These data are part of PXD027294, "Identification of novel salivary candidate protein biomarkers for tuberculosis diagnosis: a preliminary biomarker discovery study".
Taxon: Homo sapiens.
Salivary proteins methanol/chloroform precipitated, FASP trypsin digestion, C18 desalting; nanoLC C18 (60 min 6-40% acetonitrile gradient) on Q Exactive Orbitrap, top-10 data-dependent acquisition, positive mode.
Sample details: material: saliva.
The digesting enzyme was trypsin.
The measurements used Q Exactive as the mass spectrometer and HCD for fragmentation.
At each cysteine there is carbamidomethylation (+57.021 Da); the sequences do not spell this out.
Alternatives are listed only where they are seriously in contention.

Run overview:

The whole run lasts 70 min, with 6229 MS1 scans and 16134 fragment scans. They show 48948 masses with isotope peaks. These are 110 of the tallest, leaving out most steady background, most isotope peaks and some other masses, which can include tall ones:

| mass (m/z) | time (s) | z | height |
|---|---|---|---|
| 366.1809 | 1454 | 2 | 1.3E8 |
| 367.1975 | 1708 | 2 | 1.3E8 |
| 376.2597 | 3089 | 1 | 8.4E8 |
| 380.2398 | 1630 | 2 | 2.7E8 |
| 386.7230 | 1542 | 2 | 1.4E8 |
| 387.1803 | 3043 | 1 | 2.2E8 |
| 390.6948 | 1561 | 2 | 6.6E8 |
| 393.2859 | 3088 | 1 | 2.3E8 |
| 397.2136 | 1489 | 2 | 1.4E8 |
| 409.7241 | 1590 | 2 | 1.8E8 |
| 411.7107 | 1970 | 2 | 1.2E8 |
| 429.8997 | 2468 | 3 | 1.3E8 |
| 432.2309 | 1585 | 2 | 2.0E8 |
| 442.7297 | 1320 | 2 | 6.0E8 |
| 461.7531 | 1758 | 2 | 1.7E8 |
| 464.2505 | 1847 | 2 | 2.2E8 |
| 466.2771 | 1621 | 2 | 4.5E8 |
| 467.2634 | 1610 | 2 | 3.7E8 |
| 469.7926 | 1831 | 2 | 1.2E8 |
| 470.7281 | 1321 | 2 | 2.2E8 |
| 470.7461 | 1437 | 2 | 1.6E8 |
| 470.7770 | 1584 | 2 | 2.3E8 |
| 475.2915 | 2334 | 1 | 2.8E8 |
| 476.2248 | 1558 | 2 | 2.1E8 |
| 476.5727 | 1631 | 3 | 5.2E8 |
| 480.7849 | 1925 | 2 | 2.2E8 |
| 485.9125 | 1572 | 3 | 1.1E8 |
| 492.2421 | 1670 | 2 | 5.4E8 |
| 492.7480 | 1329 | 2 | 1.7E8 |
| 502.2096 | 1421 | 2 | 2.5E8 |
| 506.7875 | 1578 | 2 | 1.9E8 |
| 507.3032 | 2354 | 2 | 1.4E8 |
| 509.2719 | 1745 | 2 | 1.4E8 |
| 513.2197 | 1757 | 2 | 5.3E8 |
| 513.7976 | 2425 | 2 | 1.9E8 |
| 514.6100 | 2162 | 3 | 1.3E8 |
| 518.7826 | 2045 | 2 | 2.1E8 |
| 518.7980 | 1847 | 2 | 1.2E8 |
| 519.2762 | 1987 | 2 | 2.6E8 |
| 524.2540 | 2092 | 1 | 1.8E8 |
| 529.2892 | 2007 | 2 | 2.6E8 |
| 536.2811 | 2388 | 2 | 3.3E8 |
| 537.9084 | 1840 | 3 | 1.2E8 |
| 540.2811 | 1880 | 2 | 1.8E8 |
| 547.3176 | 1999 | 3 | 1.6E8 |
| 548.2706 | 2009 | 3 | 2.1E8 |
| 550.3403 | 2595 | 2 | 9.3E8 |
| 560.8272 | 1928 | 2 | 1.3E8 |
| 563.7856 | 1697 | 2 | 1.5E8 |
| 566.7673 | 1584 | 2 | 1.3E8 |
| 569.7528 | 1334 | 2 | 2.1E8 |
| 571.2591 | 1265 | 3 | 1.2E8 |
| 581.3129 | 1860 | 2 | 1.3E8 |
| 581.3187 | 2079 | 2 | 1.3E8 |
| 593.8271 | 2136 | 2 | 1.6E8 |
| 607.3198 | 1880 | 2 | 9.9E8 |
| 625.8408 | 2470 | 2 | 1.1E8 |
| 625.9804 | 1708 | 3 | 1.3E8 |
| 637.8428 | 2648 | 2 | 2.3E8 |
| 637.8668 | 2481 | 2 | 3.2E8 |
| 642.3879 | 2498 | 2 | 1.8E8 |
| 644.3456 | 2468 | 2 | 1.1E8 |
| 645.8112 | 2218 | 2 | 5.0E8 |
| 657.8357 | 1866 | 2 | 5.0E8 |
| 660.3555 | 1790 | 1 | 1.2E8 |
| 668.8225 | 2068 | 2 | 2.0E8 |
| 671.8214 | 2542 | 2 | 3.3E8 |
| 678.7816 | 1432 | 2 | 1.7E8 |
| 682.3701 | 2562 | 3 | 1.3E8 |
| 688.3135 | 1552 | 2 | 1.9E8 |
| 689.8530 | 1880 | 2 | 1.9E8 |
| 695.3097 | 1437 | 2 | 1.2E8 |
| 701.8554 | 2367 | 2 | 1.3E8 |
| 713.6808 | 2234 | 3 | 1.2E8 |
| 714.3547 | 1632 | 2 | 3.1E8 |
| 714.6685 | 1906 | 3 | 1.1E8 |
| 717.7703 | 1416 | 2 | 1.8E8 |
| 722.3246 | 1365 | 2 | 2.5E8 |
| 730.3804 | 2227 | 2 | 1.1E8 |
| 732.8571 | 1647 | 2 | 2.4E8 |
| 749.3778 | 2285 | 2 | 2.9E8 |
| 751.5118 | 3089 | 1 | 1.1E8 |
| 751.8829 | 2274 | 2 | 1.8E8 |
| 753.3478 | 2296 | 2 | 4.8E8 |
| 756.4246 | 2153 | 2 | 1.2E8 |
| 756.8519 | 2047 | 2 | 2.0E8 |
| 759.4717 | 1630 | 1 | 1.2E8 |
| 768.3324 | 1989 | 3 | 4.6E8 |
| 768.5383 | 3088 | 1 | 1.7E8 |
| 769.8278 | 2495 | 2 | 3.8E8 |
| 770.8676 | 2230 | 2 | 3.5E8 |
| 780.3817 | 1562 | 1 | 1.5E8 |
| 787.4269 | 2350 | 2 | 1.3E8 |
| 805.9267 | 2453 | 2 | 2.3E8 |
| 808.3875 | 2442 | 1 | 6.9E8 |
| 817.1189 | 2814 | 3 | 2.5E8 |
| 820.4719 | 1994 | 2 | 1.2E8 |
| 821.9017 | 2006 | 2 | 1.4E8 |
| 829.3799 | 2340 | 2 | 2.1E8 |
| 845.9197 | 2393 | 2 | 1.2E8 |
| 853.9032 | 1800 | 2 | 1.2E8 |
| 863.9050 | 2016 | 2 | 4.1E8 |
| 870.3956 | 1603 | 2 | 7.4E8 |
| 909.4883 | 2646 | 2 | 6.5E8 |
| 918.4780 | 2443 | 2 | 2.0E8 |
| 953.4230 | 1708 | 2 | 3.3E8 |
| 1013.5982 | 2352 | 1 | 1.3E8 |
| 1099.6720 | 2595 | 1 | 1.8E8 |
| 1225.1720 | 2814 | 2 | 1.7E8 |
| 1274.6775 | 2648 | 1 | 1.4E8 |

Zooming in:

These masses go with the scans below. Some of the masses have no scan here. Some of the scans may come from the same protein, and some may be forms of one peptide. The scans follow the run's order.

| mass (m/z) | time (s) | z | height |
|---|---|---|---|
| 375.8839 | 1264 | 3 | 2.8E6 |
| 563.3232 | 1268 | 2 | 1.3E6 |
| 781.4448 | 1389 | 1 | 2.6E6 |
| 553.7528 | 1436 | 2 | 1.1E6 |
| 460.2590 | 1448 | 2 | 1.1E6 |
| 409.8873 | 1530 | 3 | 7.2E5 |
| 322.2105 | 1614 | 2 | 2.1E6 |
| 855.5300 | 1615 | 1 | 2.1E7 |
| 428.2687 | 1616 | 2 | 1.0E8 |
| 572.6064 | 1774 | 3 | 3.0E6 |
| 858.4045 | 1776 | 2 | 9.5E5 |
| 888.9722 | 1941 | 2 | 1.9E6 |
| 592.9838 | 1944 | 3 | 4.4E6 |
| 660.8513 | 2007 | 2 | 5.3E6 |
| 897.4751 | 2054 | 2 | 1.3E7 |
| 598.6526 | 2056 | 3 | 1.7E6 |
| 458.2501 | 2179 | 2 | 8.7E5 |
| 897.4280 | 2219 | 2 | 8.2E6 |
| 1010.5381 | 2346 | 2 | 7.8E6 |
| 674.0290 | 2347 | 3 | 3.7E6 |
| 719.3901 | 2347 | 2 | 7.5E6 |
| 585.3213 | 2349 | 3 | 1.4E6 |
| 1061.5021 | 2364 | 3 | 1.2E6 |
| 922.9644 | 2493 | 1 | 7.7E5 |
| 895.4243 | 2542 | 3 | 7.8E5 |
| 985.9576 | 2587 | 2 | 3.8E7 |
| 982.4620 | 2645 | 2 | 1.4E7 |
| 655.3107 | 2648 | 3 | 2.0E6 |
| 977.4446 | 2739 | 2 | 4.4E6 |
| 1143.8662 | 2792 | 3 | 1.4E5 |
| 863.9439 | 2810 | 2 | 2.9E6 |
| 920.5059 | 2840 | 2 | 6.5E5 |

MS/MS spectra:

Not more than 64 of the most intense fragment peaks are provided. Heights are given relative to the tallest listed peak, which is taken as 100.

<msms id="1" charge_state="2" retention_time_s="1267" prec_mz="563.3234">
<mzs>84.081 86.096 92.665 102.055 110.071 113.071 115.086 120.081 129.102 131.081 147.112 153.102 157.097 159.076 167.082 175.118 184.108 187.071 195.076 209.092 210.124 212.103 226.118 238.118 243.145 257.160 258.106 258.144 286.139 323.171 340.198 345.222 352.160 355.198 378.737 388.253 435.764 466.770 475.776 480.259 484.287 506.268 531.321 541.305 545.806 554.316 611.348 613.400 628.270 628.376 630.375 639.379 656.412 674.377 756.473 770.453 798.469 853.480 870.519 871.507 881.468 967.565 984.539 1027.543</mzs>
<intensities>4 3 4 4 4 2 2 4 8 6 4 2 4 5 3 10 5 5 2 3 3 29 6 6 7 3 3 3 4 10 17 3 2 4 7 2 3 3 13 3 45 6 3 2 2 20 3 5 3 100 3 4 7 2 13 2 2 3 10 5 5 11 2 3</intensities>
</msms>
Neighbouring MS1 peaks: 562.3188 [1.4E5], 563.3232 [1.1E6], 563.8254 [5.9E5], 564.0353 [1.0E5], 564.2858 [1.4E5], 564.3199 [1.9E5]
Assignments: 175.118 (y1+ +R), 345.222 (y3+ +AV), 531.321 (y5+ +SV), 628.376 (y6+ +P), 756.473 (y7+ +K), 378.737 (y7++), 870.519 (y8+ +N), 435.764 (y8++), 967.565 (y9+ +P), 484.287 (y9++), 159.076 (b2+ +GT), 257.160 (y2-NH3+), 611.348 (y6-NH3+), 853.480 (y8-NH3+), 475.776 (y9-NH3++), 238.118 (b3-H2O+), 352.160 (b4-H2O+), 480.259 (b5-H2O+), 131.081 (a2+), 554.316 (precursor-H2O++), 184.108 (int PN-CO), 212.103 (int PN), 243.145 (int NK), 258.144 (int SVA), 340.198 (int PNK), 355.198 (int PSVA), 84.081 (K-NH3 immonium)
Proposed sequence: GTPNKPSVAVR
Match confidence: 99%

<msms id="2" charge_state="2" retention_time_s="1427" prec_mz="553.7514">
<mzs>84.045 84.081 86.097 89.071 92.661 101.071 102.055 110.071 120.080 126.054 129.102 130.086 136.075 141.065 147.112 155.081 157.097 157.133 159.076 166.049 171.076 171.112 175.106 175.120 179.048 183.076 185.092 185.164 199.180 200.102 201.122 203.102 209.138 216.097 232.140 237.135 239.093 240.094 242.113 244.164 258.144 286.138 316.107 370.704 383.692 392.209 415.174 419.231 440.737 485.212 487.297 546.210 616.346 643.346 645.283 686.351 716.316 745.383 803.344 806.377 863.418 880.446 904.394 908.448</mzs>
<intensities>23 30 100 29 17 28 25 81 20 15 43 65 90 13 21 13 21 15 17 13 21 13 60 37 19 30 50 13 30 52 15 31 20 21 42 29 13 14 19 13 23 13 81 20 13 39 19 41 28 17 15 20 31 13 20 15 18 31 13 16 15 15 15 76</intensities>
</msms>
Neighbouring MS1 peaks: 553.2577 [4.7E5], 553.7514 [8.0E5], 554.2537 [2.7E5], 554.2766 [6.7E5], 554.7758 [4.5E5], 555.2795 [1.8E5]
Assignments: 179.048 (y1+ +C), 316.107 (y2+ +H), 415.174 (y3+ +V), 546.210 (y4+ +M), 645.283 (y5+ +V), 716.316 (y6+ +A), 803.344 (y7+ +S), 904.394 (y8+ +T), 203.102 (b2+ +TT), 185.092 (b2-H2O+), 286.138 (b3-H2O+), 175.106 (a2+), 258.144 (int SAV), 110.071 (H immonium)
Proposed sequence: TTTSAVMVHC
Match confidence: 99%

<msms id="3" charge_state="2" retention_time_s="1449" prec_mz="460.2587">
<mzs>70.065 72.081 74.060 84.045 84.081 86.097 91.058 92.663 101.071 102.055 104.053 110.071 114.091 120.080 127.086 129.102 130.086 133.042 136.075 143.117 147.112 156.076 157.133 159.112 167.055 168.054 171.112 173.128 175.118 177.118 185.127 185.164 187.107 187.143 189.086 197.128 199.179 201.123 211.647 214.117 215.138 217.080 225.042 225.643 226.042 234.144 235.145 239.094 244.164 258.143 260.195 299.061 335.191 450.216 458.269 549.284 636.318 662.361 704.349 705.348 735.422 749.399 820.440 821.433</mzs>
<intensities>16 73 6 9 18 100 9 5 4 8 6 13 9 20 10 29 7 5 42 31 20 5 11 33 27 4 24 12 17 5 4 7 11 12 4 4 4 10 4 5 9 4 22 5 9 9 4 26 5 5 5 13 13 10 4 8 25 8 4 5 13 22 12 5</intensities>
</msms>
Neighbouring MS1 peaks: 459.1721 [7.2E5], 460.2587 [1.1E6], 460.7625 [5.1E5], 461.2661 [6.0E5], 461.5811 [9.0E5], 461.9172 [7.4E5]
Assignments: 549.284 (y5+), 749.399 (y7+ +VT), 171.112 (b2+ +LG), 458.269 (b5+ +VTS), 143.117 (a2+), 258.143 (int GVT), 72.081 (V immonium), 74.060 (T immonium), 84.081 (K-NH3 immonium), 86.097 (L/I immonium)
Proposed sequence: LGVTSISKD
Match confidence: 15%
Not ruled out: EKLISDSK, 15%
The evidence is split between these peptides.

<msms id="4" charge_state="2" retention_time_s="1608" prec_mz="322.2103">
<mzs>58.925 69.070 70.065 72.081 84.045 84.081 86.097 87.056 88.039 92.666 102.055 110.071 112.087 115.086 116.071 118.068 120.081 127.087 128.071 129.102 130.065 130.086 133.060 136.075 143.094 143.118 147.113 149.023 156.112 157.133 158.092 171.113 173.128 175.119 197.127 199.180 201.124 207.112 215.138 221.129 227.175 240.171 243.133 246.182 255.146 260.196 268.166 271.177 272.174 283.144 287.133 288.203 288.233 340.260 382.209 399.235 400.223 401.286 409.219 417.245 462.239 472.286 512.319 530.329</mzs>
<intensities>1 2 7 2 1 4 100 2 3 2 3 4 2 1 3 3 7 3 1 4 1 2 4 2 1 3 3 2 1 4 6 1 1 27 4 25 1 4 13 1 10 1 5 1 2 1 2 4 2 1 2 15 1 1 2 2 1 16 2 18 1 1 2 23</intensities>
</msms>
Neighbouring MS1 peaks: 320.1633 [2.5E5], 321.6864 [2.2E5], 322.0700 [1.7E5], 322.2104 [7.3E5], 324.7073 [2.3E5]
Assignments: 147.113 (y1+ +K), 417.245 (y5+), 530.329 (y6+ +L), 227.175 (b2+ +LL), 129.102 (y1-H2O+), 130.086 (y1-NH3+), 400.223 (y5-NH3+), 199.180 (a2+), 84.081 (K-NH3 immonium), 86.097 (L/I immonium)
Proposed sequence: LLAAAGK
Match confidence: 70%

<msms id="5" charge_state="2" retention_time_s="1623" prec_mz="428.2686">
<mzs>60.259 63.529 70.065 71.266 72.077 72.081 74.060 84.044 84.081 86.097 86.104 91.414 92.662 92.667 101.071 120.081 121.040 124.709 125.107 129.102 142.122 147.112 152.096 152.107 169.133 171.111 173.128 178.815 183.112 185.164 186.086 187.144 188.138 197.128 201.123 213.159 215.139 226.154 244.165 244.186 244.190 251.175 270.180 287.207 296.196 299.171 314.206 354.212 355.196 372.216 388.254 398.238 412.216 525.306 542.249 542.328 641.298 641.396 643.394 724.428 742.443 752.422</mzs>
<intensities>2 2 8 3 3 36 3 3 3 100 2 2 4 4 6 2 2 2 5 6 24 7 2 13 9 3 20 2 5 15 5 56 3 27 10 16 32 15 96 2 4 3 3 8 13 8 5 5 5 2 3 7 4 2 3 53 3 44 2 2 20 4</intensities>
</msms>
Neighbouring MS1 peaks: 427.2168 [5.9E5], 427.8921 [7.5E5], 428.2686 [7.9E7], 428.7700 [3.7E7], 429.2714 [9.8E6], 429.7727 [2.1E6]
Assignments: 542.328 (y5+), 742.443 (y7+ +SL), 201.123 (b2+ +IS), 314.206 (b3+ +L), 525.306 (b5+ +PN), 724.428 (b7+ +KA), 183.112 (b2-H2O+), 296.196 (b3-H2O+), 354.212 (b7-NH3++), 173.128 (a2+), 412.216 (int SLPN), 70.065 (P immonium), 84.081 (K-NH3 immonium), 86.097 (L/I immonium)
Proposed sequence: ISLPNKAL
Match confidence: 95%

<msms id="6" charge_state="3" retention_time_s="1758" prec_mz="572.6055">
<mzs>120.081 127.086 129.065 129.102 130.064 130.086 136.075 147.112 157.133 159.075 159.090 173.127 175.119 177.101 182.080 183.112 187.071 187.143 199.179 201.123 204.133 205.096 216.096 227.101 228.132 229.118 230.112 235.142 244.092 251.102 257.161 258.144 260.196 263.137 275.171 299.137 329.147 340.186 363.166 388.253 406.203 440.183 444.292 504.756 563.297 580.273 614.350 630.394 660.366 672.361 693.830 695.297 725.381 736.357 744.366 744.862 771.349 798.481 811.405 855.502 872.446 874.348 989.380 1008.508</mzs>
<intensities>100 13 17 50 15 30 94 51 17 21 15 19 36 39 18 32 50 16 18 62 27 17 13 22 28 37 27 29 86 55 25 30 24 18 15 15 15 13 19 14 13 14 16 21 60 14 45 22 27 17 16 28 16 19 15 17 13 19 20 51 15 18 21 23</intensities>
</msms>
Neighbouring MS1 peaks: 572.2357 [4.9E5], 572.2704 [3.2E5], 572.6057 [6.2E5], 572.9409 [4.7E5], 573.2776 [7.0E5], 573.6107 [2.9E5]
Assignments: 147.112 (y1+ +K), 275.171 (y2+ +Q), 388.253 (y3+ +L), 614.350 (y5+ +PE), 1008.508 (y8+ +HEQ), 504.756 (y8++), 693.830 (y11++ +CAF), 229.118 (b2+ +LD), 129.102 (y1-H2O+), 130.086 (y1-NH3+), 257.161 (y2-H2O+), 258.144 (y2-NH3+), 725.381 (y6-NH3+), 201.123 (a2+), 340.186 (int PEL), 120.081 (F immonium)
Proposed sequence: LDTCAFHEQPELQK
Match confidence: 99%

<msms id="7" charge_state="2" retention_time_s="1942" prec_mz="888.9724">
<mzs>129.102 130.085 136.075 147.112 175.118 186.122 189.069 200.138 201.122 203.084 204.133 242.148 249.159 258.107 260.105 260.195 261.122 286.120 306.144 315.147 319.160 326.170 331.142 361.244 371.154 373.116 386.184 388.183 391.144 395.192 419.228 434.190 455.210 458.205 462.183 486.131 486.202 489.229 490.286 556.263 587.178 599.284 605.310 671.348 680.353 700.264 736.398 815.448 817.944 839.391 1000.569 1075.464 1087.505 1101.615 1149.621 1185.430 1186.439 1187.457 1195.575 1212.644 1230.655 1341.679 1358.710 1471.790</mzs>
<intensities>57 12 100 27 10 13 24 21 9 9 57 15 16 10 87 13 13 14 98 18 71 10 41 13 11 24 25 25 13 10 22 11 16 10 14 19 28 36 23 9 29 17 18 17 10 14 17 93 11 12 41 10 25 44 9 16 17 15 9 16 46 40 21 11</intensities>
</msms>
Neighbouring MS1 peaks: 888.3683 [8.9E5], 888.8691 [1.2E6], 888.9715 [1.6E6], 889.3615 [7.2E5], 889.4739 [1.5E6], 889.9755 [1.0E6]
Assignments: 147.112 (y1+ +K), 260.195 (y2+ +L), 361.244 (y3+ +T), 490.286 (y4+ +E), 605.310 (y5+ +D), 815.448 (y7+ +PL), 1000.569 (y9+ +GK), 1101.615 (y10+ +T), 1230.655 (y11+ +E), 1358.710 (y12+ +Q), 1471.790 (y13+ +L), 736.398 (y13++), 817.944 (y14++ +Y), 306.144 (b3+ +AAY), 419.228 (b4+ +L), 129.102 (y1-H2O+), 130.085 (y1-NH3+), 1212.644 (y11-H2O+), 1341.679 (y12-NH3+), 671.348 (y12-NH3++), 186.122 (int GK), 242.148 (int LQ), 258.107 (int QE), 326.170 (int PLD), 455.210 (int PLDE), 556.263 (int PLDET), 136.075 (Y immonium)
Proposed sequence: AAYLQETGKPLDETLK
Match confidence: 99%

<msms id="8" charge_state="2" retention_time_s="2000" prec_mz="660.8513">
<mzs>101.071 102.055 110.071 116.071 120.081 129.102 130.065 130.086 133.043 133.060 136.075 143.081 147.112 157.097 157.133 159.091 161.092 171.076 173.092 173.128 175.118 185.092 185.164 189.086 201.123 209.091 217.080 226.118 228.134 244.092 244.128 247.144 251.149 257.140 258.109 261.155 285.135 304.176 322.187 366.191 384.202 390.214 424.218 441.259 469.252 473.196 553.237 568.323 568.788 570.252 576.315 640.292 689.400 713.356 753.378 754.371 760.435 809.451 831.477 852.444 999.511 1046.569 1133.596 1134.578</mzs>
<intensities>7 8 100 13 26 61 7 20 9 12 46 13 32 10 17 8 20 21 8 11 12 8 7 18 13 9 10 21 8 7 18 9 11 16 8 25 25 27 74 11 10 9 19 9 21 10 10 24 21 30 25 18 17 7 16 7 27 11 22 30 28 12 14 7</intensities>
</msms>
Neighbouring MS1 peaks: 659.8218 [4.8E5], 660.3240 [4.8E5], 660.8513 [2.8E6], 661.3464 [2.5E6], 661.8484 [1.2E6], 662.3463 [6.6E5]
Assignments: 147.112 (y1+ +K), 261.155 (y2+ +N), 424.218 (y3+ +Y), 640.292 (y5+ +SE), 753.378 (y6+ +I), 852.444 (y7+ +V), 999.511 (y8+ +F), 568.788 (y9++ +H), 322.187 (b3+ +ALH), 469.252 (b4+ +F), 568.323 (b5+ +V), 129.102 (y1-H2O+), 130.086 (y1-NH3+), 244.128 (y2-NH3+), 304.176 (b3-H2O+), 157.133 (a2+), 441.259 (a4+), 173.128 (int IS-CO), 201.123 (int IS), 217.080 (int SE), 247.144 (int FV), 251.149 (int LH), 257.140 (int HF-CO), 285.135 (int HF), 384.202 (int HFV), 102.055 (E immonium), 110.071 (H immonium), 120.081 (F immonium), 136.075 (Y immonium)
Proposed sequence: ALHFVISEYNK
Match confidence: 99%
Probably co-isolated: STSGGTAALGCLVK (2+, m/z 661.34): 189.086 (b2+), 576.315 (y5+), 689.400 (y6+), 760.435 (y7+), 831.477 (y8+), 1046.569 (y11+), 1133.596 (y12+)

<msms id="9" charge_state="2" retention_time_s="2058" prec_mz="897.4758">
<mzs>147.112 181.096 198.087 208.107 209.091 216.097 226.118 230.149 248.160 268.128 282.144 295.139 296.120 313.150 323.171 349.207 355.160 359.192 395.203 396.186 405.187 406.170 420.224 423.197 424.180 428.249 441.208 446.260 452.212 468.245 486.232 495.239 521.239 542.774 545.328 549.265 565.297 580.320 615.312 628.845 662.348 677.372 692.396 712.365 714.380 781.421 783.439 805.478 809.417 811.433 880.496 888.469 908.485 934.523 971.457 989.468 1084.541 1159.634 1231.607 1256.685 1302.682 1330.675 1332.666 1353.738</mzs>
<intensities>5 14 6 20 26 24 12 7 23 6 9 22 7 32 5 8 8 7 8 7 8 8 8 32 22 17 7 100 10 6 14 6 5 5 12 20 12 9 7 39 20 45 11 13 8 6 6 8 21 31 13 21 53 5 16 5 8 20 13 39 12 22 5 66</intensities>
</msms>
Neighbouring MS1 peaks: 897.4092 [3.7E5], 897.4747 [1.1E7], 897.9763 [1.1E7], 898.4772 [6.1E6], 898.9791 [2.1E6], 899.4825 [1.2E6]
Assignments: 147.112 (y1+ +K), 248.160 (y2+ +T), 349.207 (y3+ +T), 446.260 (y4+ +P), 545.328 (y5+ +V), 692.396 (y6+ +F), 805.478 (y7+ +I), 934.523 (y8+ +E), 1159.634 (y10+ +PQ), 580.320 (y10++), 1256.685 (y11+ +P), 628.845 (y11++), 1353.738 (y12+ +P), 677.372 (y12++), 226.118 (b2+ +QP), 313.150 (b3+ +S), 441.208 (b4+ +Q), 989.468 (b9+), 230.149 (y2-H2O+), 428.249 (y4-H2O+), 208.107 (b2-H2O+), 209.091 (b2-NH3+), 295.139 (b3-H2O+), 296.120 (b3-NH3+), 423.197 (b4-H2O+), 424.180 (b4-NH3+), 521.239 (b5-NH3+), 971.457 (b9-H2O+), 1084.541 (b10-H2O+), 1231.607 (b11-H2O+), 1330.675 (b12-H2O+), 888.469 (precursor-H2O++), 198.087 (int SQ-H2O), 216.097 (int SQ), 323.171 (int QPP), 355.160 (int PQE), 420.224 (int QPPP), 452.212 (int PPQE), 468.245 (int PQEI), 549.265 (int PPPQE), 565.297 (int PPQEI), 615.312 (int PQEIF), 662.348 (int PPPQEI), 712.365 (int PPQEIF), 714.380 (int PQEIFV)
Proposed sequence: QPSQPPPQEIFVPTTK
Match confidence: 99%

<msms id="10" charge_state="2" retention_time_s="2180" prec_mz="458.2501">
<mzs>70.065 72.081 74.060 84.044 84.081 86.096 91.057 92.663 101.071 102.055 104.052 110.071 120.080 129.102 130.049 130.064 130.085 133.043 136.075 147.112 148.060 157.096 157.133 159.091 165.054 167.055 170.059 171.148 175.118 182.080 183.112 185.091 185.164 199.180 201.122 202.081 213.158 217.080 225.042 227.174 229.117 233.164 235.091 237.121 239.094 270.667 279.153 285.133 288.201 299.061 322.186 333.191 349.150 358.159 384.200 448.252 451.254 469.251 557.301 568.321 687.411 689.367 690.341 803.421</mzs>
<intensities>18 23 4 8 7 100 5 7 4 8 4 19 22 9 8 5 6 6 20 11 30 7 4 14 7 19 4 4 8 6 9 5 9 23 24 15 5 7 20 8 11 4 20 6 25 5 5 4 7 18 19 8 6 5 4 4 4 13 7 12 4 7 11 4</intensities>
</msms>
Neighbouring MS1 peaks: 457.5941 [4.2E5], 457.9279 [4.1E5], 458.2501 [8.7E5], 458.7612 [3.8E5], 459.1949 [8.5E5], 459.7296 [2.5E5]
Compared with scan 8, this peptide measures about 405.20 Da lighter. Recurring here: scan 8's b3+, b4+ and b5+. Shifted by that mass: that scan's y5+ to 235.091 (y2+ here).
Assignments: 148.060 (y1+ +E), 235.091 (y2+ +S), 322.186 (b3+ +ALH), 469.251 (b4+ +F), 568.321 (b5+ +V), 130.049 (y1-H2O+), 217.080 (y2-H2O+), 157.133 (a2+), 384.200 (int HFV), 72.081 (V immonium), 84.044 (E-H2O immonium), 86.096 (L/I immonium), 102.055 (E immonium), 110.071 (H immonium), 120.080 (F immonium)
Proposed sequence: ALHFVISE
Match confidence: 98%

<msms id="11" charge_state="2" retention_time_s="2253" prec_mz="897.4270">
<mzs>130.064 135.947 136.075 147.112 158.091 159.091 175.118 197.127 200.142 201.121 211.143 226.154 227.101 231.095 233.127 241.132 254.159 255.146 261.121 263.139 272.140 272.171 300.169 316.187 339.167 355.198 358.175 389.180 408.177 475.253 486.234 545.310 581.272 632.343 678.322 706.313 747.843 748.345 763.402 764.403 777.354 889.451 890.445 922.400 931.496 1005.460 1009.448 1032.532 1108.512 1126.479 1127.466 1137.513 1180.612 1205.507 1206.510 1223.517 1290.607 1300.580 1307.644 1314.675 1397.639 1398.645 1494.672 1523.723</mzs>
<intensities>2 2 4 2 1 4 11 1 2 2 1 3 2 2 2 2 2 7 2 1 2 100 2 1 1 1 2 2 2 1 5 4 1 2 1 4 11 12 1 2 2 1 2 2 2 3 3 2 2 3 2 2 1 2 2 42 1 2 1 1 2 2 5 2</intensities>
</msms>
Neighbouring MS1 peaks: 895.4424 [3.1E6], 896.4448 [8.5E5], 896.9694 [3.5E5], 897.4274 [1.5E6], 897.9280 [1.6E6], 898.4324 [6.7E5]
Assignments: 175.118 (y1+ +R), 272.171 (y2+ +P), 1009.448 (y9+), 1137.513 (y10+ +Q), 1300.580 (y11+ +Y), 1397.639 (y12+ +P), 1494.672 (y13+ +P), 747.843 (y13++), 300.169 (b2+ +WI), 158.091 (y1-NH3+), 254.159 (y2-H2O+), 255.146 (y2-NH3+), 211.143 (int IP), 233.127 (int PY-CO), 261.121 (int PY), 358.175 (int PPY), 389.180 (int PYQ), 486.234 (int PPYQ), 706.313 (int PPYQGY), 136.075 (Y immonium), 159.091 (W immonium), 748.345 (y13++ iso1), 1398.645 (y12+ iso1)
Proposed sequence: WIPPYQGYSESVDPR
Match confidence: 99%

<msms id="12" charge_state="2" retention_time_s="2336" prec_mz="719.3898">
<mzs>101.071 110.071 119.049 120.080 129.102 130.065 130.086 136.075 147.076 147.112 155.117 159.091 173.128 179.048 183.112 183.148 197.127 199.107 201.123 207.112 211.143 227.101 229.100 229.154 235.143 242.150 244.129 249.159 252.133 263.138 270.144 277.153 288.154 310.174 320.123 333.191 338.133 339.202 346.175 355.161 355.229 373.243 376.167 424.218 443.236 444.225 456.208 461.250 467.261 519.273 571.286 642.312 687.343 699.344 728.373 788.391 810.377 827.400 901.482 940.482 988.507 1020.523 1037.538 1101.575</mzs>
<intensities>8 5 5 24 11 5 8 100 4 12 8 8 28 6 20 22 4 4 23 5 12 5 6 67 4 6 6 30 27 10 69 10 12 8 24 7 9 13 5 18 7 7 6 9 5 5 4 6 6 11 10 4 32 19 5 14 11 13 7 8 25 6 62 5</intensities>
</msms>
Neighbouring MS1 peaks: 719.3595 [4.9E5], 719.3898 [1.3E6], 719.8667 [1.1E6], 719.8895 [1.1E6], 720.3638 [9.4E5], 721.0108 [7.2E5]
Assignments: 147.112 (y1+ +K), 310.174 (y2+ +Y), 424.218 (y3+ +N), 571.286 (y4+ +F), 699.344 (y6+ +GA), 827.400 (y7+ +Q), 940.482 (y8+ +L), 1037.538 (y9+ +P), 519.273 (y9++), 201.123 (b2+ +IS), 288.154 (b3+ +S), 129.102 (y1-H2O+), 130.086 (y1-NH3+), 810.377 (y7-NH3+), 183.112 (b2-H2O+), 270.144 (b3-H2O+), 173.128 (a2+), 183.148 (int IP-CO), 211.143 (int IP), 242.150 (int LQ), 339.202 (int PLQ), 467.261 (int PLQGA), 101.071 (Q immonium), 120.080 (F immonium), 136.075 (Y immonium)
Proposed sequence: ISSIPLQGAFNYK
Match confidence: 99%

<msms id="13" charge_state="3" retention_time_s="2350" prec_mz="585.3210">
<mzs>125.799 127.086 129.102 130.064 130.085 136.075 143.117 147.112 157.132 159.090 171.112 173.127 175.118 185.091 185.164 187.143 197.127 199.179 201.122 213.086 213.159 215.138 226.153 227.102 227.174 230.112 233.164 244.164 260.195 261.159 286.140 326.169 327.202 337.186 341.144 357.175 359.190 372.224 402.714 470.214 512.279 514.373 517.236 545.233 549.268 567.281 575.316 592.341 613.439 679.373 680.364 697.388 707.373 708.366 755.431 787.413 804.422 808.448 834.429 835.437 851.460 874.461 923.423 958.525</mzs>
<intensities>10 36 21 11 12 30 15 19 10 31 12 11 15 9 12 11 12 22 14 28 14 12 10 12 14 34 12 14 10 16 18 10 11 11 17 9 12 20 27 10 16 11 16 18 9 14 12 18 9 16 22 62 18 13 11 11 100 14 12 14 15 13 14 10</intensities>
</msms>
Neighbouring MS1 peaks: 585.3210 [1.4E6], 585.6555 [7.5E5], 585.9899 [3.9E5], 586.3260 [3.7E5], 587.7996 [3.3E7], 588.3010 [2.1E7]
Assignments: nothing assigned
Proposed sequence: no reliable match

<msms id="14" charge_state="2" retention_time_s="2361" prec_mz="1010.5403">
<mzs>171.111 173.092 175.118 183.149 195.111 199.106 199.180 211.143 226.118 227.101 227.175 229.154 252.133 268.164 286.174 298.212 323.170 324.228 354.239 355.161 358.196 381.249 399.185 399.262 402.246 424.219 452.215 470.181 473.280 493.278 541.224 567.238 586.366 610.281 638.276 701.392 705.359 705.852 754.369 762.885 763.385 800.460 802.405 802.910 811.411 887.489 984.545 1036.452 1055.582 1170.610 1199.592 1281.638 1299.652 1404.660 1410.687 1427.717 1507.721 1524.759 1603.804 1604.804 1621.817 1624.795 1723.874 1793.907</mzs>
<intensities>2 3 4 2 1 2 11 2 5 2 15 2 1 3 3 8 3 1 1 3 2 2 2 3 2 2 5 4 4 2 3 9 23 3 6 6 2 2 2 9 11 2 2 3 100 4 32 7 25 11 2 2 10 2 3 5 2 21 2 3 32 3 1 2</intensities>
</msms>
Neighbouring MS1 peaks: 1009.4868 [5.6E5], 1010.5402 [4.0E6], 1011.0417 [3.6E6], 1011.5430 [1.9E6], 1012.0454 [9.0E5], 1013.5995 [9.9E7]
Assignments: 175.118 (y1+ +R), 402.246 (y3+ +NI), 473.280 (y4+ +A), 586.366 (y5+ +I), 701.392 (y6+ +D), 800.460 (y7+ +V), 887.489 (y8+ +S), 984.545 (y9+ +P), 1055.582 (y10+ +A), 1170.610 (y11+ +D), 1299.652 (y12+ +E), 1427.717 (y13+ +Q), 1524.759 (y14+ +P), 762.885 (y14++), 1621.817 (y15+ +P), 811.411 (y15++), 1793.907 (y17+ +AT), 227.175 (b2+ +IL), 298.212 (b3+ +A), 399.262 (b4+ +T), 1281.638 (y12-H2O+), 1410.687 (y13-NH3+), 705.359 (y13-H2O++), 705.852 (y13-NH3++), 754.369 (y14-NH3++), 1603.804 (y15-H2O+), 802.405 (y15-H2O++), 381.249 (b4-H2O+), 199.180 (a2+), 171.111 (int TP-CO), 173.092 (int AT), 195.111 (int PP), 199.106 (int TP), 226.118 (int PQ), 268.164 (int LAT-H2O), 286.174 (int LAT), 323.170 (int PPQ), 355.161 (int PQE), 399.185 (int PSVD), 424.219 (int TPPQ), 452.215 (int PPQE), 541.224 (int PQEDA), 567.238 (int PPQED), 638.276 (int PPQEDA), 763.385 (y14++ iso1), 802.910 (y15-H2O++ iso1), 1604.804 (y15-H2O+ iso1)
Proposed sequence: ILATPPQEDAPSVDIANIR
Match confidence: 99%

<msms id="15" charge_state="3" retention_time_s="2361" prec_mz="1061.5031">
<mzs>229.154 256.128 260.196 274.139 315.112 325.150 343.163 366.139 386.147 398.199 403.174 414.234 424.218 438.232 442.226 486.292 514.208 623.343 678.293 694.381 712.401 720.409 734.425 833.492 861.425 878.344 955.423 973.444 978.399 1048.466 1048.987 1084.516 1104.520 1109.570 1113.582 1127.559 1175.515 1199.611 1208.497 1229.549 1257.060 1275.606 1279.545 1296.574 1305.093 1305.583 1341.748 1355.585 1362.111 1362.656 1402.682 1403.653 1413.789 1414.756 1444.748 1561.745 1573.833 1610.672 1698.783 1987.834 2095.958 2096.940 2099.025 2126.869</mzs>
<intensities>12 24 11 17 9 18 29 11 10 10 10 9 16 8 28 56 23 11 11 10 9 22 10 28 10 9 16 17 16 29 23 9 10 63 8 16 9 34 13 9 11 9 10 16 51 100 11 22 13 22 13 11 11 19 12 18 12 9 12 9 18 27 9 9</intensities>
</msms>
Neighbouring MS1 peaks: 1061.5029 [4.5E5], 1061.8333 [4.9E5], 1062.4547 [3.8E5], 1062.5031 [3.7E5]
Assignments: 260.196 (y2+ +LK), 1444.748 (y12+), 2096.940 (y17+), 1048.987 (y17++), 1084.516 (y18++ +A), 1362.656 (y23++), 1305.093 (y22-H2O++), 1305.583 (y22-NH3++), 1403.653 (y24-NH3++)
Proposed sequence: N[+0.9840]IEVPETKTASFECEVSHFNVPSMWLK via the M+2 peak
Match confidence: 30%
Not ruled out: NIEVPETKTASFECEVSHFNVPSMWLK via the M+3 peak, 10%
A deamidated peptide is hard to tell from a heavier isotope of the unmodified one.

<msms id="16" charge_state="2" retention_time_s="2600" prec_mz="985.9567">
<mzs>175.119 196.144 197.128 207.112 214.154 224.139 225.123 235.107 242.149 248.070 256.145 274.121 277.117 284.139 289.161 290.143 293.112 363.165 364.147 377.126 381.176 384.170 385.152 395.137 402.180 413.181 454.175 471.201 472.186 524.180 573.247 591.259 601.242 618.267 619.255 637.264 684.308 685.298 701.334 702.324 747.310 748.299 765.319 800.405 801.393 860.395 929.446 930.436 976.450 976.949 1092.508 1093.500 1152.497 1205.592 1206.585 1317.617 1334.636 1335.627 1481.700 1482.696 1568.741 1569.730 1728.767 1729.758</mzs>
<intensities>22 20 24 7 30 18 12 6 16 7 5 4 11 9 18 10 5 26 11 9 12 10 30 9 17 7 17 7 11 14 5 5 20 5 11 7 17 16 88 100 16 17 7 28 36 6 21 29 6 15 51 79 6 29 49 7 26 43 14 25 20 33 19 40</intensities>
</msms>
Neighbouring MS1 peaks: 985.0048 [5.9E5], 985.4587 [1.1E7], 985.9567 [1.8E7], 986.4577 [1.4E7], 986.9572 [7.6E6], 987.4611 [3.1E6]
Assignments: 175.119 (y1+ +R), 702.324 (y5+), 801.393 (y6+ +V), 930.436 (y7+ +E), 1093.500 (y8+ +Y), 1206.585 (y9+ +I), 1335.627 (y10+ +E), 1482.696 (y11+ +F), 1569.730 (y12+ +S), 1729.758 (y13+ +C), 242.149 (b2+ +QL), 402.180 (b3+ +C), 684.308 (y5-H2O+), 685.298 (y5-NH3+), 1317.617 (y10-H2O+), 224.139 (b2-H2O+), 225.123 (b2-NH3+), 384.170 (b3-H2O+), 385.152 (b3-NH3+), 471.201 (b4-H2O+), 472.186 (b4-NH3+), 618.267 (b5-H2O+), 619.255 (b5-NH3+), 747.310 (b6-H2O+), 748.299 (b6-NH3+), 860.395 (b7-H2O+), 214.154 (a2+), 976.949 (precursor-H2O++), 197.128 (int VP), 207.112 (int SF-CO), 235.107 (int SF), 248.070 (int CS), 256.145 (int PW-CO), 274.121 (int LC), 277.117 (int FE), 284.139 (int PW), 293.112 (int YE), 377.126 (int CSF-H2O), 395.137 (int CSF), 413.181 (int PWE), 524.180 (int CSFE)
Proposed sequence: QLCSFEIYEVPWEDR
Match confidence: 90%

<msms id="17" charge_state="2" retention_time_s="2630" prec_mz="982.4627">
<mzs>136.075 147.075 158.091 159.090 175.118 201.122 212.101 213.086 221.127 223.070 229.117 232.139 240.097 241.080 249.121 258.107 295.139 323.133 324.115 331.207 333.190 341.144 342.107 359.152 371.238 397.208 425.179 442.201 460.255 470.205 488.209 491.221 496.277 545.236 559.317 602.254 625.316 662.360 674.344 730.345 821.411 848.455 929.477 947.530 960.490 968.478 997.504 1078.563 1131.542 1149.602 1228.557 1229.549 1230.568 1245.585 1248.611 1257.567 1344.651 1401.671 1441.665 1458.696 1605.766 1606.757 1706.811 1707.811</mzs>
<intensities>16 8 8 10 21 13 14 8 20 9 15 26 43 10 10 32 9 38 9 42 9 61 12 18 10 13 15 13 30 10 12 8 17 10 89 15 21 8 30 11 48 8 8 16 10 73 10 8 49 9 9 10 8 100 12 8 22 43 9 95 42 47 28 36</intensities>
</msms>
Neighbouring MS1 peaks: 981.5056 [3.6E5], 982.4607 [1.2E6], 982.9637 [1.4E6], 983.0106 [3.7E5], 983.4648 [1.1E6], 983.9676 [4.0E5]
Assignments: 175.118 (y1+ +R), 232.139 (y2+ +G), 331.207 (y3+ +V), 559.317 (y5+ +VE), 674.344 (y6+ +D), 821.411 (y7+ +F), 968.478 (y8+ +F), 1131.542 (y9+ +Y), 1245.585 (y10+ +N), 1344.651 (y11+ +V), 1401.671 (y12+ +G), 1458.696 (y13+ +G), 1605.766 (y14+ +F), 1706.811 (y15+ +T), 258.107 (b2+ +EQ), 359.152 (b3+ +T), 158.091 (y1-NH3+), 1228.557 (y10-NH3+), 1441.665 (y13-NH3+), 240.097 (b2-H2O+), 241.080 (b2-NH3+), 341.144 (b3-H2O+), 488.209 (b4-H2O+), 545.236 (b5-H2O+), 602.254 (b6-H2O+), 201.122 (int VE-CO), 221.127 (int TF-CO), 229.117 (int VE), 249.121 (int TF), 425.179 (int NYF), 136.075 (Y immonium), 1606.757 (y14+ iso1), 1707.811 (y15+ iso1)
Proposed sequence: EQTFGGVNYFFDVEVGR
Match confidence: 99%

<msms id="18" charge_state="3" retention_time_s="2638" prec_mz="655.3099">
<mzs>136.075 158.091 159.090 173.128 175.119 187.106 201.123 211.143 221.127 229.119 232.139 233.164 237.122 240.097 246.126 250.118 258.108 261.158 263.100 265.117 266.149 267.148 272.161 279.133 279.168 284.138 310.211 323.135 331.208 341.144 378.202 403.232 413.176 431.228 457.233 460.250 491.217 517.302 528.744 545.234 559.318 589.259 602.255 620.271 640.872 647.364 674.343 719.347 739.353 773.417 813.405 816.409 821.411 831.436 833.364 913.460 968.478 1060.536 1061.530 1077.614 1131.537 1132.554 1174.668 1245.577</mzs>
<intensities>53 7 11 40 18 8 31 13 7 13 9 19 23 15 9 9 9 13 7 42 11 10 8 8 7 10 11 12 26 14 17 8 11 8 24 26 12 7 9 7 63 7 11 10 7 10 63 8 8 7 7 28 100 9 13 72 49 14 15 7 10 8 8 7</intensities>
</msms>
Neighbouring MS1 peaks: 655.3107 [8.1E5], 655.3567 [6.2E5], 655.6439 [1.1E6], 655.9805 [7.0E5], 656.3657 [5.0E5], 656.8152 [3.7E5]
Same neutral mass as scan 17, in a different charge state and at about the same time. Shared peaks include that scan's y2+, y3+, y5+, y6+, y7+, y8+, y9+ and y10+.
Assignments: 175.119 (y1+ +R), 232.139 (y2+ +G), 331.208 (y3+ +V), 460.250 (y4+ +E), 559.318 (y5+ +V), 674.343 (y6+ +D), 821.411 (y7+ +F), 968.478 (y8+ +F), 1131.537 (y9+ +Y), 1245.577 (y10+ +N), 258.108 (b2+ +EQ), 620.271 (b6+), 833.364 (b8+ +VN), 158.091 (y1-NH3+), 240.097 (b2-H2O+), 341.144 (b3-H2O+), 545.234 (b5-H2O+), 602.255 (b6-H2O+), 201.123 (int VE-CO), 229.119 (int VE), 263.100 (int FD), 136.075 (Y immonium)
Proposed sequence: EQTFGGVNYFFDVEVGR
Match confidence: 99%

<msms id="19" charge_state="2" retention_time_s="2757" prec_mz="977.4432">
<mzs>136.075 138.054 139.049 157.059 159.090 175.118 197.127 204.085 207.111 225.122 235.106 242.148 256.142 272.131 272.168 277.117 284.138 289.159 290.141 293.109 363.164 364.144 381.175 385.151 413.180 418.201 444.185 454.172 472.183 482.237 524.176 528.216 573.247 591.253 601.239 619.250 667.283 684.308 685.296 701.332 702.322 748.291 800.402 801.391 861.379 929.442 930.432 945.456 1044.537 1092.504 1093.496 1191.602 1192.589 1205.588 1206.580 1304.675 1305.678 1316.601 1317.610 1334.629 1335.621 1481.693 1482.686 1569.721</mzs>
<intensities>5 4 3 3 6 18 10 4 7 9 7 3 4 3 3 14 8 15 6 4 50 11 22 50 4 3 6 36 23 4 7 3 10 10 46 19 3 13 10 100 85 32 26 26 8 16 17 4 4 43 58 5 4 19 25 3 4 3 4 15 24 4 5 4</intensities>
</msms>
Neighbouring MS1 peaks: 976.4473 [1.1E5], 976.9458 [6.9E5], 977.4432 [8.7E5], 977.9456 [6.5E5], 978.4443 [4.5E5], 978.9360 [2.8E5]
Against scan 16, this peptide measures about 17.03 Da lighter. Recurring here: that scan's y5+, y6+, y7+, y8+, y9+, y10+, y11+ and y12+. Moved by the same mass: scan 16's b2+ to 225.122, b3+ to 385.151.
Assignments: 175.118 (y1+ +R), 290.141 (y2+ +D), 702.322 (y5+ +PWE), 801.391 (y6+ +V), 930.432 (y7+ +E), 1093.496 (y8+ +Y), 1206.580 (y9+ +I), 1335.621 (y10+ +E), 1482.686 (y11+ +F), 1569.721 (y12+ +S), 225.122 (b2+ +[-17.0265]-QL), 385.151 (b3+ +C), 472.183 (b4+ +S), 619.250 (b5+ +F), 748.291 (b6+ +E), 861.379 (b7+ +I), 272.131 (y2-H2O+), 684.308 (y5-H2O+), 685.296 (y5-NH3+), 1317.610 (y10-H2O+), 207.111 (b2-H2O+), 454.172 (b4-H2O+), 601.239 (b5-H2O+), 197.127 (a2+), 591.253 (a5+), 235.106 (int SF), 256.142 (int PW-CO), 277.117 (int FE), 284.138 (int PW), 413.180 (int PWE), 524.176 (int CSFE), 136.075 (Y immonium), 159.090 (W immonium)
Proposed sequence: [-17.0265]-QLCSFEIYEVPWEDR
Match confidence: 90%

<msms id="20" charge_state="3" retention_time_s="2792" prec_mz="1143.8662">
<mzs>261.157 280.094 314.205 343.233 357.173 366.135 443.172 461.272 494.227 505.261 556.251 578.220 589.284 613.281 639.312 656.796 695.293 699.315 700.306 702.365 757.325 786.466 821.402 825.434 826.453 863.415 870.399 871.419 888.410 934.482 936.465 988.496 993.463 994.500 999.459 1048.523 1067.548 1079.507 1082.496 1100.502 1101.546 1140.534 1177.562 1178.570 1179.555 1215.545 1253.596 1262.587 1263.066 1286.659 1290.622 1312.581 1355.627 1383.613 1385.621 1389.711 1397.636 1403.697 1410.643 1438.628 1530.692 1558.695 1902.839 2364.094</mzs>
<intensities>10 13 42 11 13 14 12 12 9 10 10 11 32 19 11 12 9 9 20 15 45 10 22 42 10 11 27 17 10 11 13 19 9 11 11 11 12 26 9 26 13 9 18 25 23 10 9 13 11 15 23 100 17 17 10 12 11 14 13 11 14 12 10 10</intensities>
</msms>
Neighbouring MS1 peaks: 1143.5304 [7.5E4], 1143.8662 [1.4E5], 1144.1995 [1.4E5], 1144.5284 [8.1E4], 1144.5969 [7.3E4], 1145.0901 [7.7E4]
Assignments: 613.281 (y5+), 700.306 (y6+ +S), 757.325 (y7+ +G), 999.459 (y9+ +EL), 1100.502 (y10+ +T), 1215.545 (y11+ +D), 1312.581 (y12+ +P), 656.796 (y12++), 1383.613 (y13+ +A), 1530.692 (y14+ +F), 1262.587 (y23++), 1355.627 (y24++ +W), 1558.695 (y27++ +FMQ), 314.205 (b3+ +SLL), 461.272 (b4+ +F), 1082.496 (y10-H2O+), 1410.643 (y25-H2O++), 702.365 (b6-H2O+), 1286.659 (b11-H2O+), 443.172 (int PDTE)
Proposed sequence: SLLFMQWGQ[+0.9840]IVDHDLDFAPDTELGSSEYSK
Match confidence: 80%

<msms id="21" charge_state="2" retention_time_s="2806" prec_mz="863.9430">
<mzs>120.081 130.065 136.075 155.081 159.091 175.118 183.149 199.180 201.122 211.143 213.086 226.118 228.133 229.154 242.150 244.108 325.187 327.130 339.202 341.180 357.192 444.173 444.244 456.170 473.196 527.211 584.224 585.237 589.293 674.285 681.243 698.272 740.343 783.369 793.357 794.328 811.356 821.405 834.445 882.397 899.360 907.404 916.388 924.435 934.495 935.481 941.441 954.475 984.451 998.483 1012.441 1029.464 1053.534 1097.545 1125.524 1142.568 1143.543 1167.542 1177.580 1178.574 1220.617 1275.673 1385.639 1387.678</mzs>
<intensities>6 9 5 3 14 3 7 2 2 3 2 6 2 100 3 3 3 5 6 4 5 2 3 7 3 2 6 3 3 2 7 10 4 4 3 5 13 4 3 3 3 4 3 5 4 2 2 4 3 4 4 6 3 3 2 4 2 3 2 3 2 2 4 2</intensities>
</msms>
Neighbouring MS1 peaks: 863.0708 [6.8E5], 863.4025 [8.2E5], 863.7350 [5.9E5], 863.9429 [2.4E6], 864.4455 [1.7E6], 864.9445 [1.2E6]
Assignments: 229.154 (y2+ +PL), 674.285 (b6+), 916.388 (b8+ +QN), 1029.464 (b9+ +I), 1142.568 (b10+ +L), 1385.639 (b12+ +WG), 211.143 (y2-H2O+), 899.360 (b8-NH3+), 1012.441 (b9-NH3+), 1125.524 (b10-NH3+), 213.086 (int PD), 228.133 (int NI), 244.108 (int WG), 327.130 (int PDN), 357.192 (int LWG), 120.081 (F immonium), 159.091 (W immonium)
Proposed sequence: FAPDNEQNILWGLPL
Match confidence: 85%

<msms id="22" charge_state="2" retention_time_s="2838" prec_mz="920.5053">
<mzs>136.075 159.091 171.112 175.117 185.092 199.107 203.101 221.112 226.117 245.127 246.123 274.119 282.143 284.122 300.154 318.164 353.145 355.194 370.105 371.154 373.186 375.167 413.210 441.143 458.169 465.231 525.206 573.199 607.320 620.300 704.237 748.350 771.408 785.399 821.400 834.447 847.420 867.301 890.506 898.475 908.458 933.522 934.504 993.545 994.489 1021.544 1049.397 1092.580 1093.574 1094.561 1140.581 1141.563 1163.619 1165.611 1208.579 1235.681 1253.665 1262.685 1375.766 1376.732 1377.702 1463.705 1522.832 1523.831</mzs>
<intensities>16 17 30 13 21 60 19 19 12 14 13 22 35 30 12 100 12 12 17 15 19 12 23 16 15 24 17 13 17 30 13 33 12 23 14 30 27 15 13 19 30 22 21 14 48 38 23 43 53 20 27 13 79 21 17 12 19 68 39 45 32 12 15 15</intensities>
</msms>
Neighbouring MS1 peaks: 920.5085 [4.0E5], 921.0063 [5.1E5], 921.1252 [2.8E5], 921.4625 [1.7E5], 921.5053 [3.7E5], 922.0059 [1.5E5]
Assignments: 221.112 (y2+ +TT), 318.164 (y3+ +P), 465.231 (y4+ +F), 274.119 (b2+ +SW), 373.186 (b3+ +V), 771.408 (b7+), 908.458 (b8+ +H), 1021.544 (b9+ +L), 1092.580 (b10+ +A), 1163.619 (b11+ +A), 1262.685 (b12+ +V), 1375.766 (b13+ +L), 1522.832 (b14+ +F), 203.101 (y2-H2O+), 300.154 (y3-H2O+), 246.123 (a2+), 993.545 (a9+), 159.091 (W immonium), 1523.831 (b14+ iso1)
Proposed sequence: SWVLAVDHLAAVLFPTT
Match confidence: 99%

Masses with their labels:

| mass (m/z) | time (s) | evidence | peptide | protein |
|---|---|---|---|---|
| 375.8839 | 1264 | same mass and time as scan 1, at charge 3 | GTPNKPSVAVR | KLK1 |
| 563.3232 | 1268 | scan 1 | GTPNKPSVAVR | KLK1 |
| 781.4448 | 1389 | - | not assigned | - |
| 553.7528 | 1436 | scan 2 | TTTSAVMVHC | CES1 |
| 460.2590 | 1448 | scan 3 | LGVTSISKD (only a guess) | TTN, if the peptide is right |
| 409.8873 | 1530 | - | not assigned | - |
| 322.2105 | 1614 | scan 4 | LLAAAGK (uncertain) | ANKRD30B (or a close relative), if the peptide is right |
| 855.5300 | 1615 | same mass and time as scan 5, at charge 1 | ISLPNKAL | ANKRD30B |
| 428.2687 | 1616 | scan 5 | ISLPNKAL | ANKRD30B |
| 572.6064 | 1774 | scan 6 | LDTCAFHEQPELQK | CST4 (or a close relative) |
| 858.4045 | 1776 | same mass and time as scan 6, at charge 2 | LDTCAFHEQPELQK | CST4 (or a close relative) |
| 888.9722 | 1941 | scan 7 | AAYLQETGKPLDETLK | ANXA1 |
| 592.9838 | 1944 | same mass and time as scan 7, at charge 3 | AAYLQETGKPLDETLK | ANXA1 |
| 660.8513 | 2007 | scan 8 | ALHFVISEYNK | CST2 |
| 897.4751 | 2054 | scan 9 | QPSQPPPQEIFVPTTK | SPRR3 |
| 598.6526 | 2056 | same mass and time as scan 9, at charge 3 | QPSQPPPQEIFVPTTK | SPRR3 |
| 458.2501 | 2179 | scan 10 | ALHFVISE | CST2 |
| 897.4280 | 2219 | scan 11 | WIPPYQGYSESVDPR | LPO |
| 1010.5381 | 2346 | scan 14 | ILATPPQEDAPSVDIANIR | TKT |
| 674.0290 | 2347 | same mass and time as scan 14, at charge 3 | ILATPPQEDAPSVDIANIR | TKT |
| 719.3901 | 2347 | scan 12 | ISSIPLQGAFNYK | PIP |
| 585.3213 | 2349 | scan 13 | not assigned | - |
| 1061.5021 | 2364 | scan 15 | N[+0.9840]IEVPETKTASFECEVSHFNVPSMWLK via the M+2 peak (only a guess) | TTN, if the peptide is right |
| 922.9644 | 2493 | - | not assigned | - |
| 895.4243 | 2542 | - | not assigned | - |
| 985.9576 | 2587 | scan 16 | QLCSFEIYEVPWEDR | CST4 |
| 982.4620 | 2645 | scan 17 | EQTFGGVNYFFDVEVGR | CST4 |
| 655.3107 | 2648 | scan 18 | EQTFGGVNYFFDVEVGR | CST4 |
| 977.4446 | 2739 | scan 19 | [-17.0265]-QLCSFEIYEVPWEDR | CST4 |
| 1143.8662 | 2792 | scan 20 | SLLFMQWGQ[+0.9840]IVDHDLDFAPDTELGSSEYSK (uncertain) | LPO, if the peptide is right |
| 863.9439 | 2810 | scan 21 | FAPDNEQNILWGLPL | LEG1 |
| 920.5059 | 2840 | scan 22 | SWVLAVDHLAAVLFPTT | LEG1 |

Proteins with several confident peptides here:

- Scans 6, 16, 17, 18 and 19: 3 peptides of Cystatin-S (CST4, P01036). These scans cover residues 75-91, 101-114 and 116-130 of its 141 residues. 1 of the peptides could also come from a close relative.
- Scans 8 and 10: 2 peptides of Cystatin-SA (CST2, P09228). These scans cover residues 47-57 of its 141 residues.
- Scans 21 and 22: 2 peptides of Protein LEG1 homolog (LEG1, Q6P5S2). These scans cover residues 78-92 and 239-255 of its 330 residues.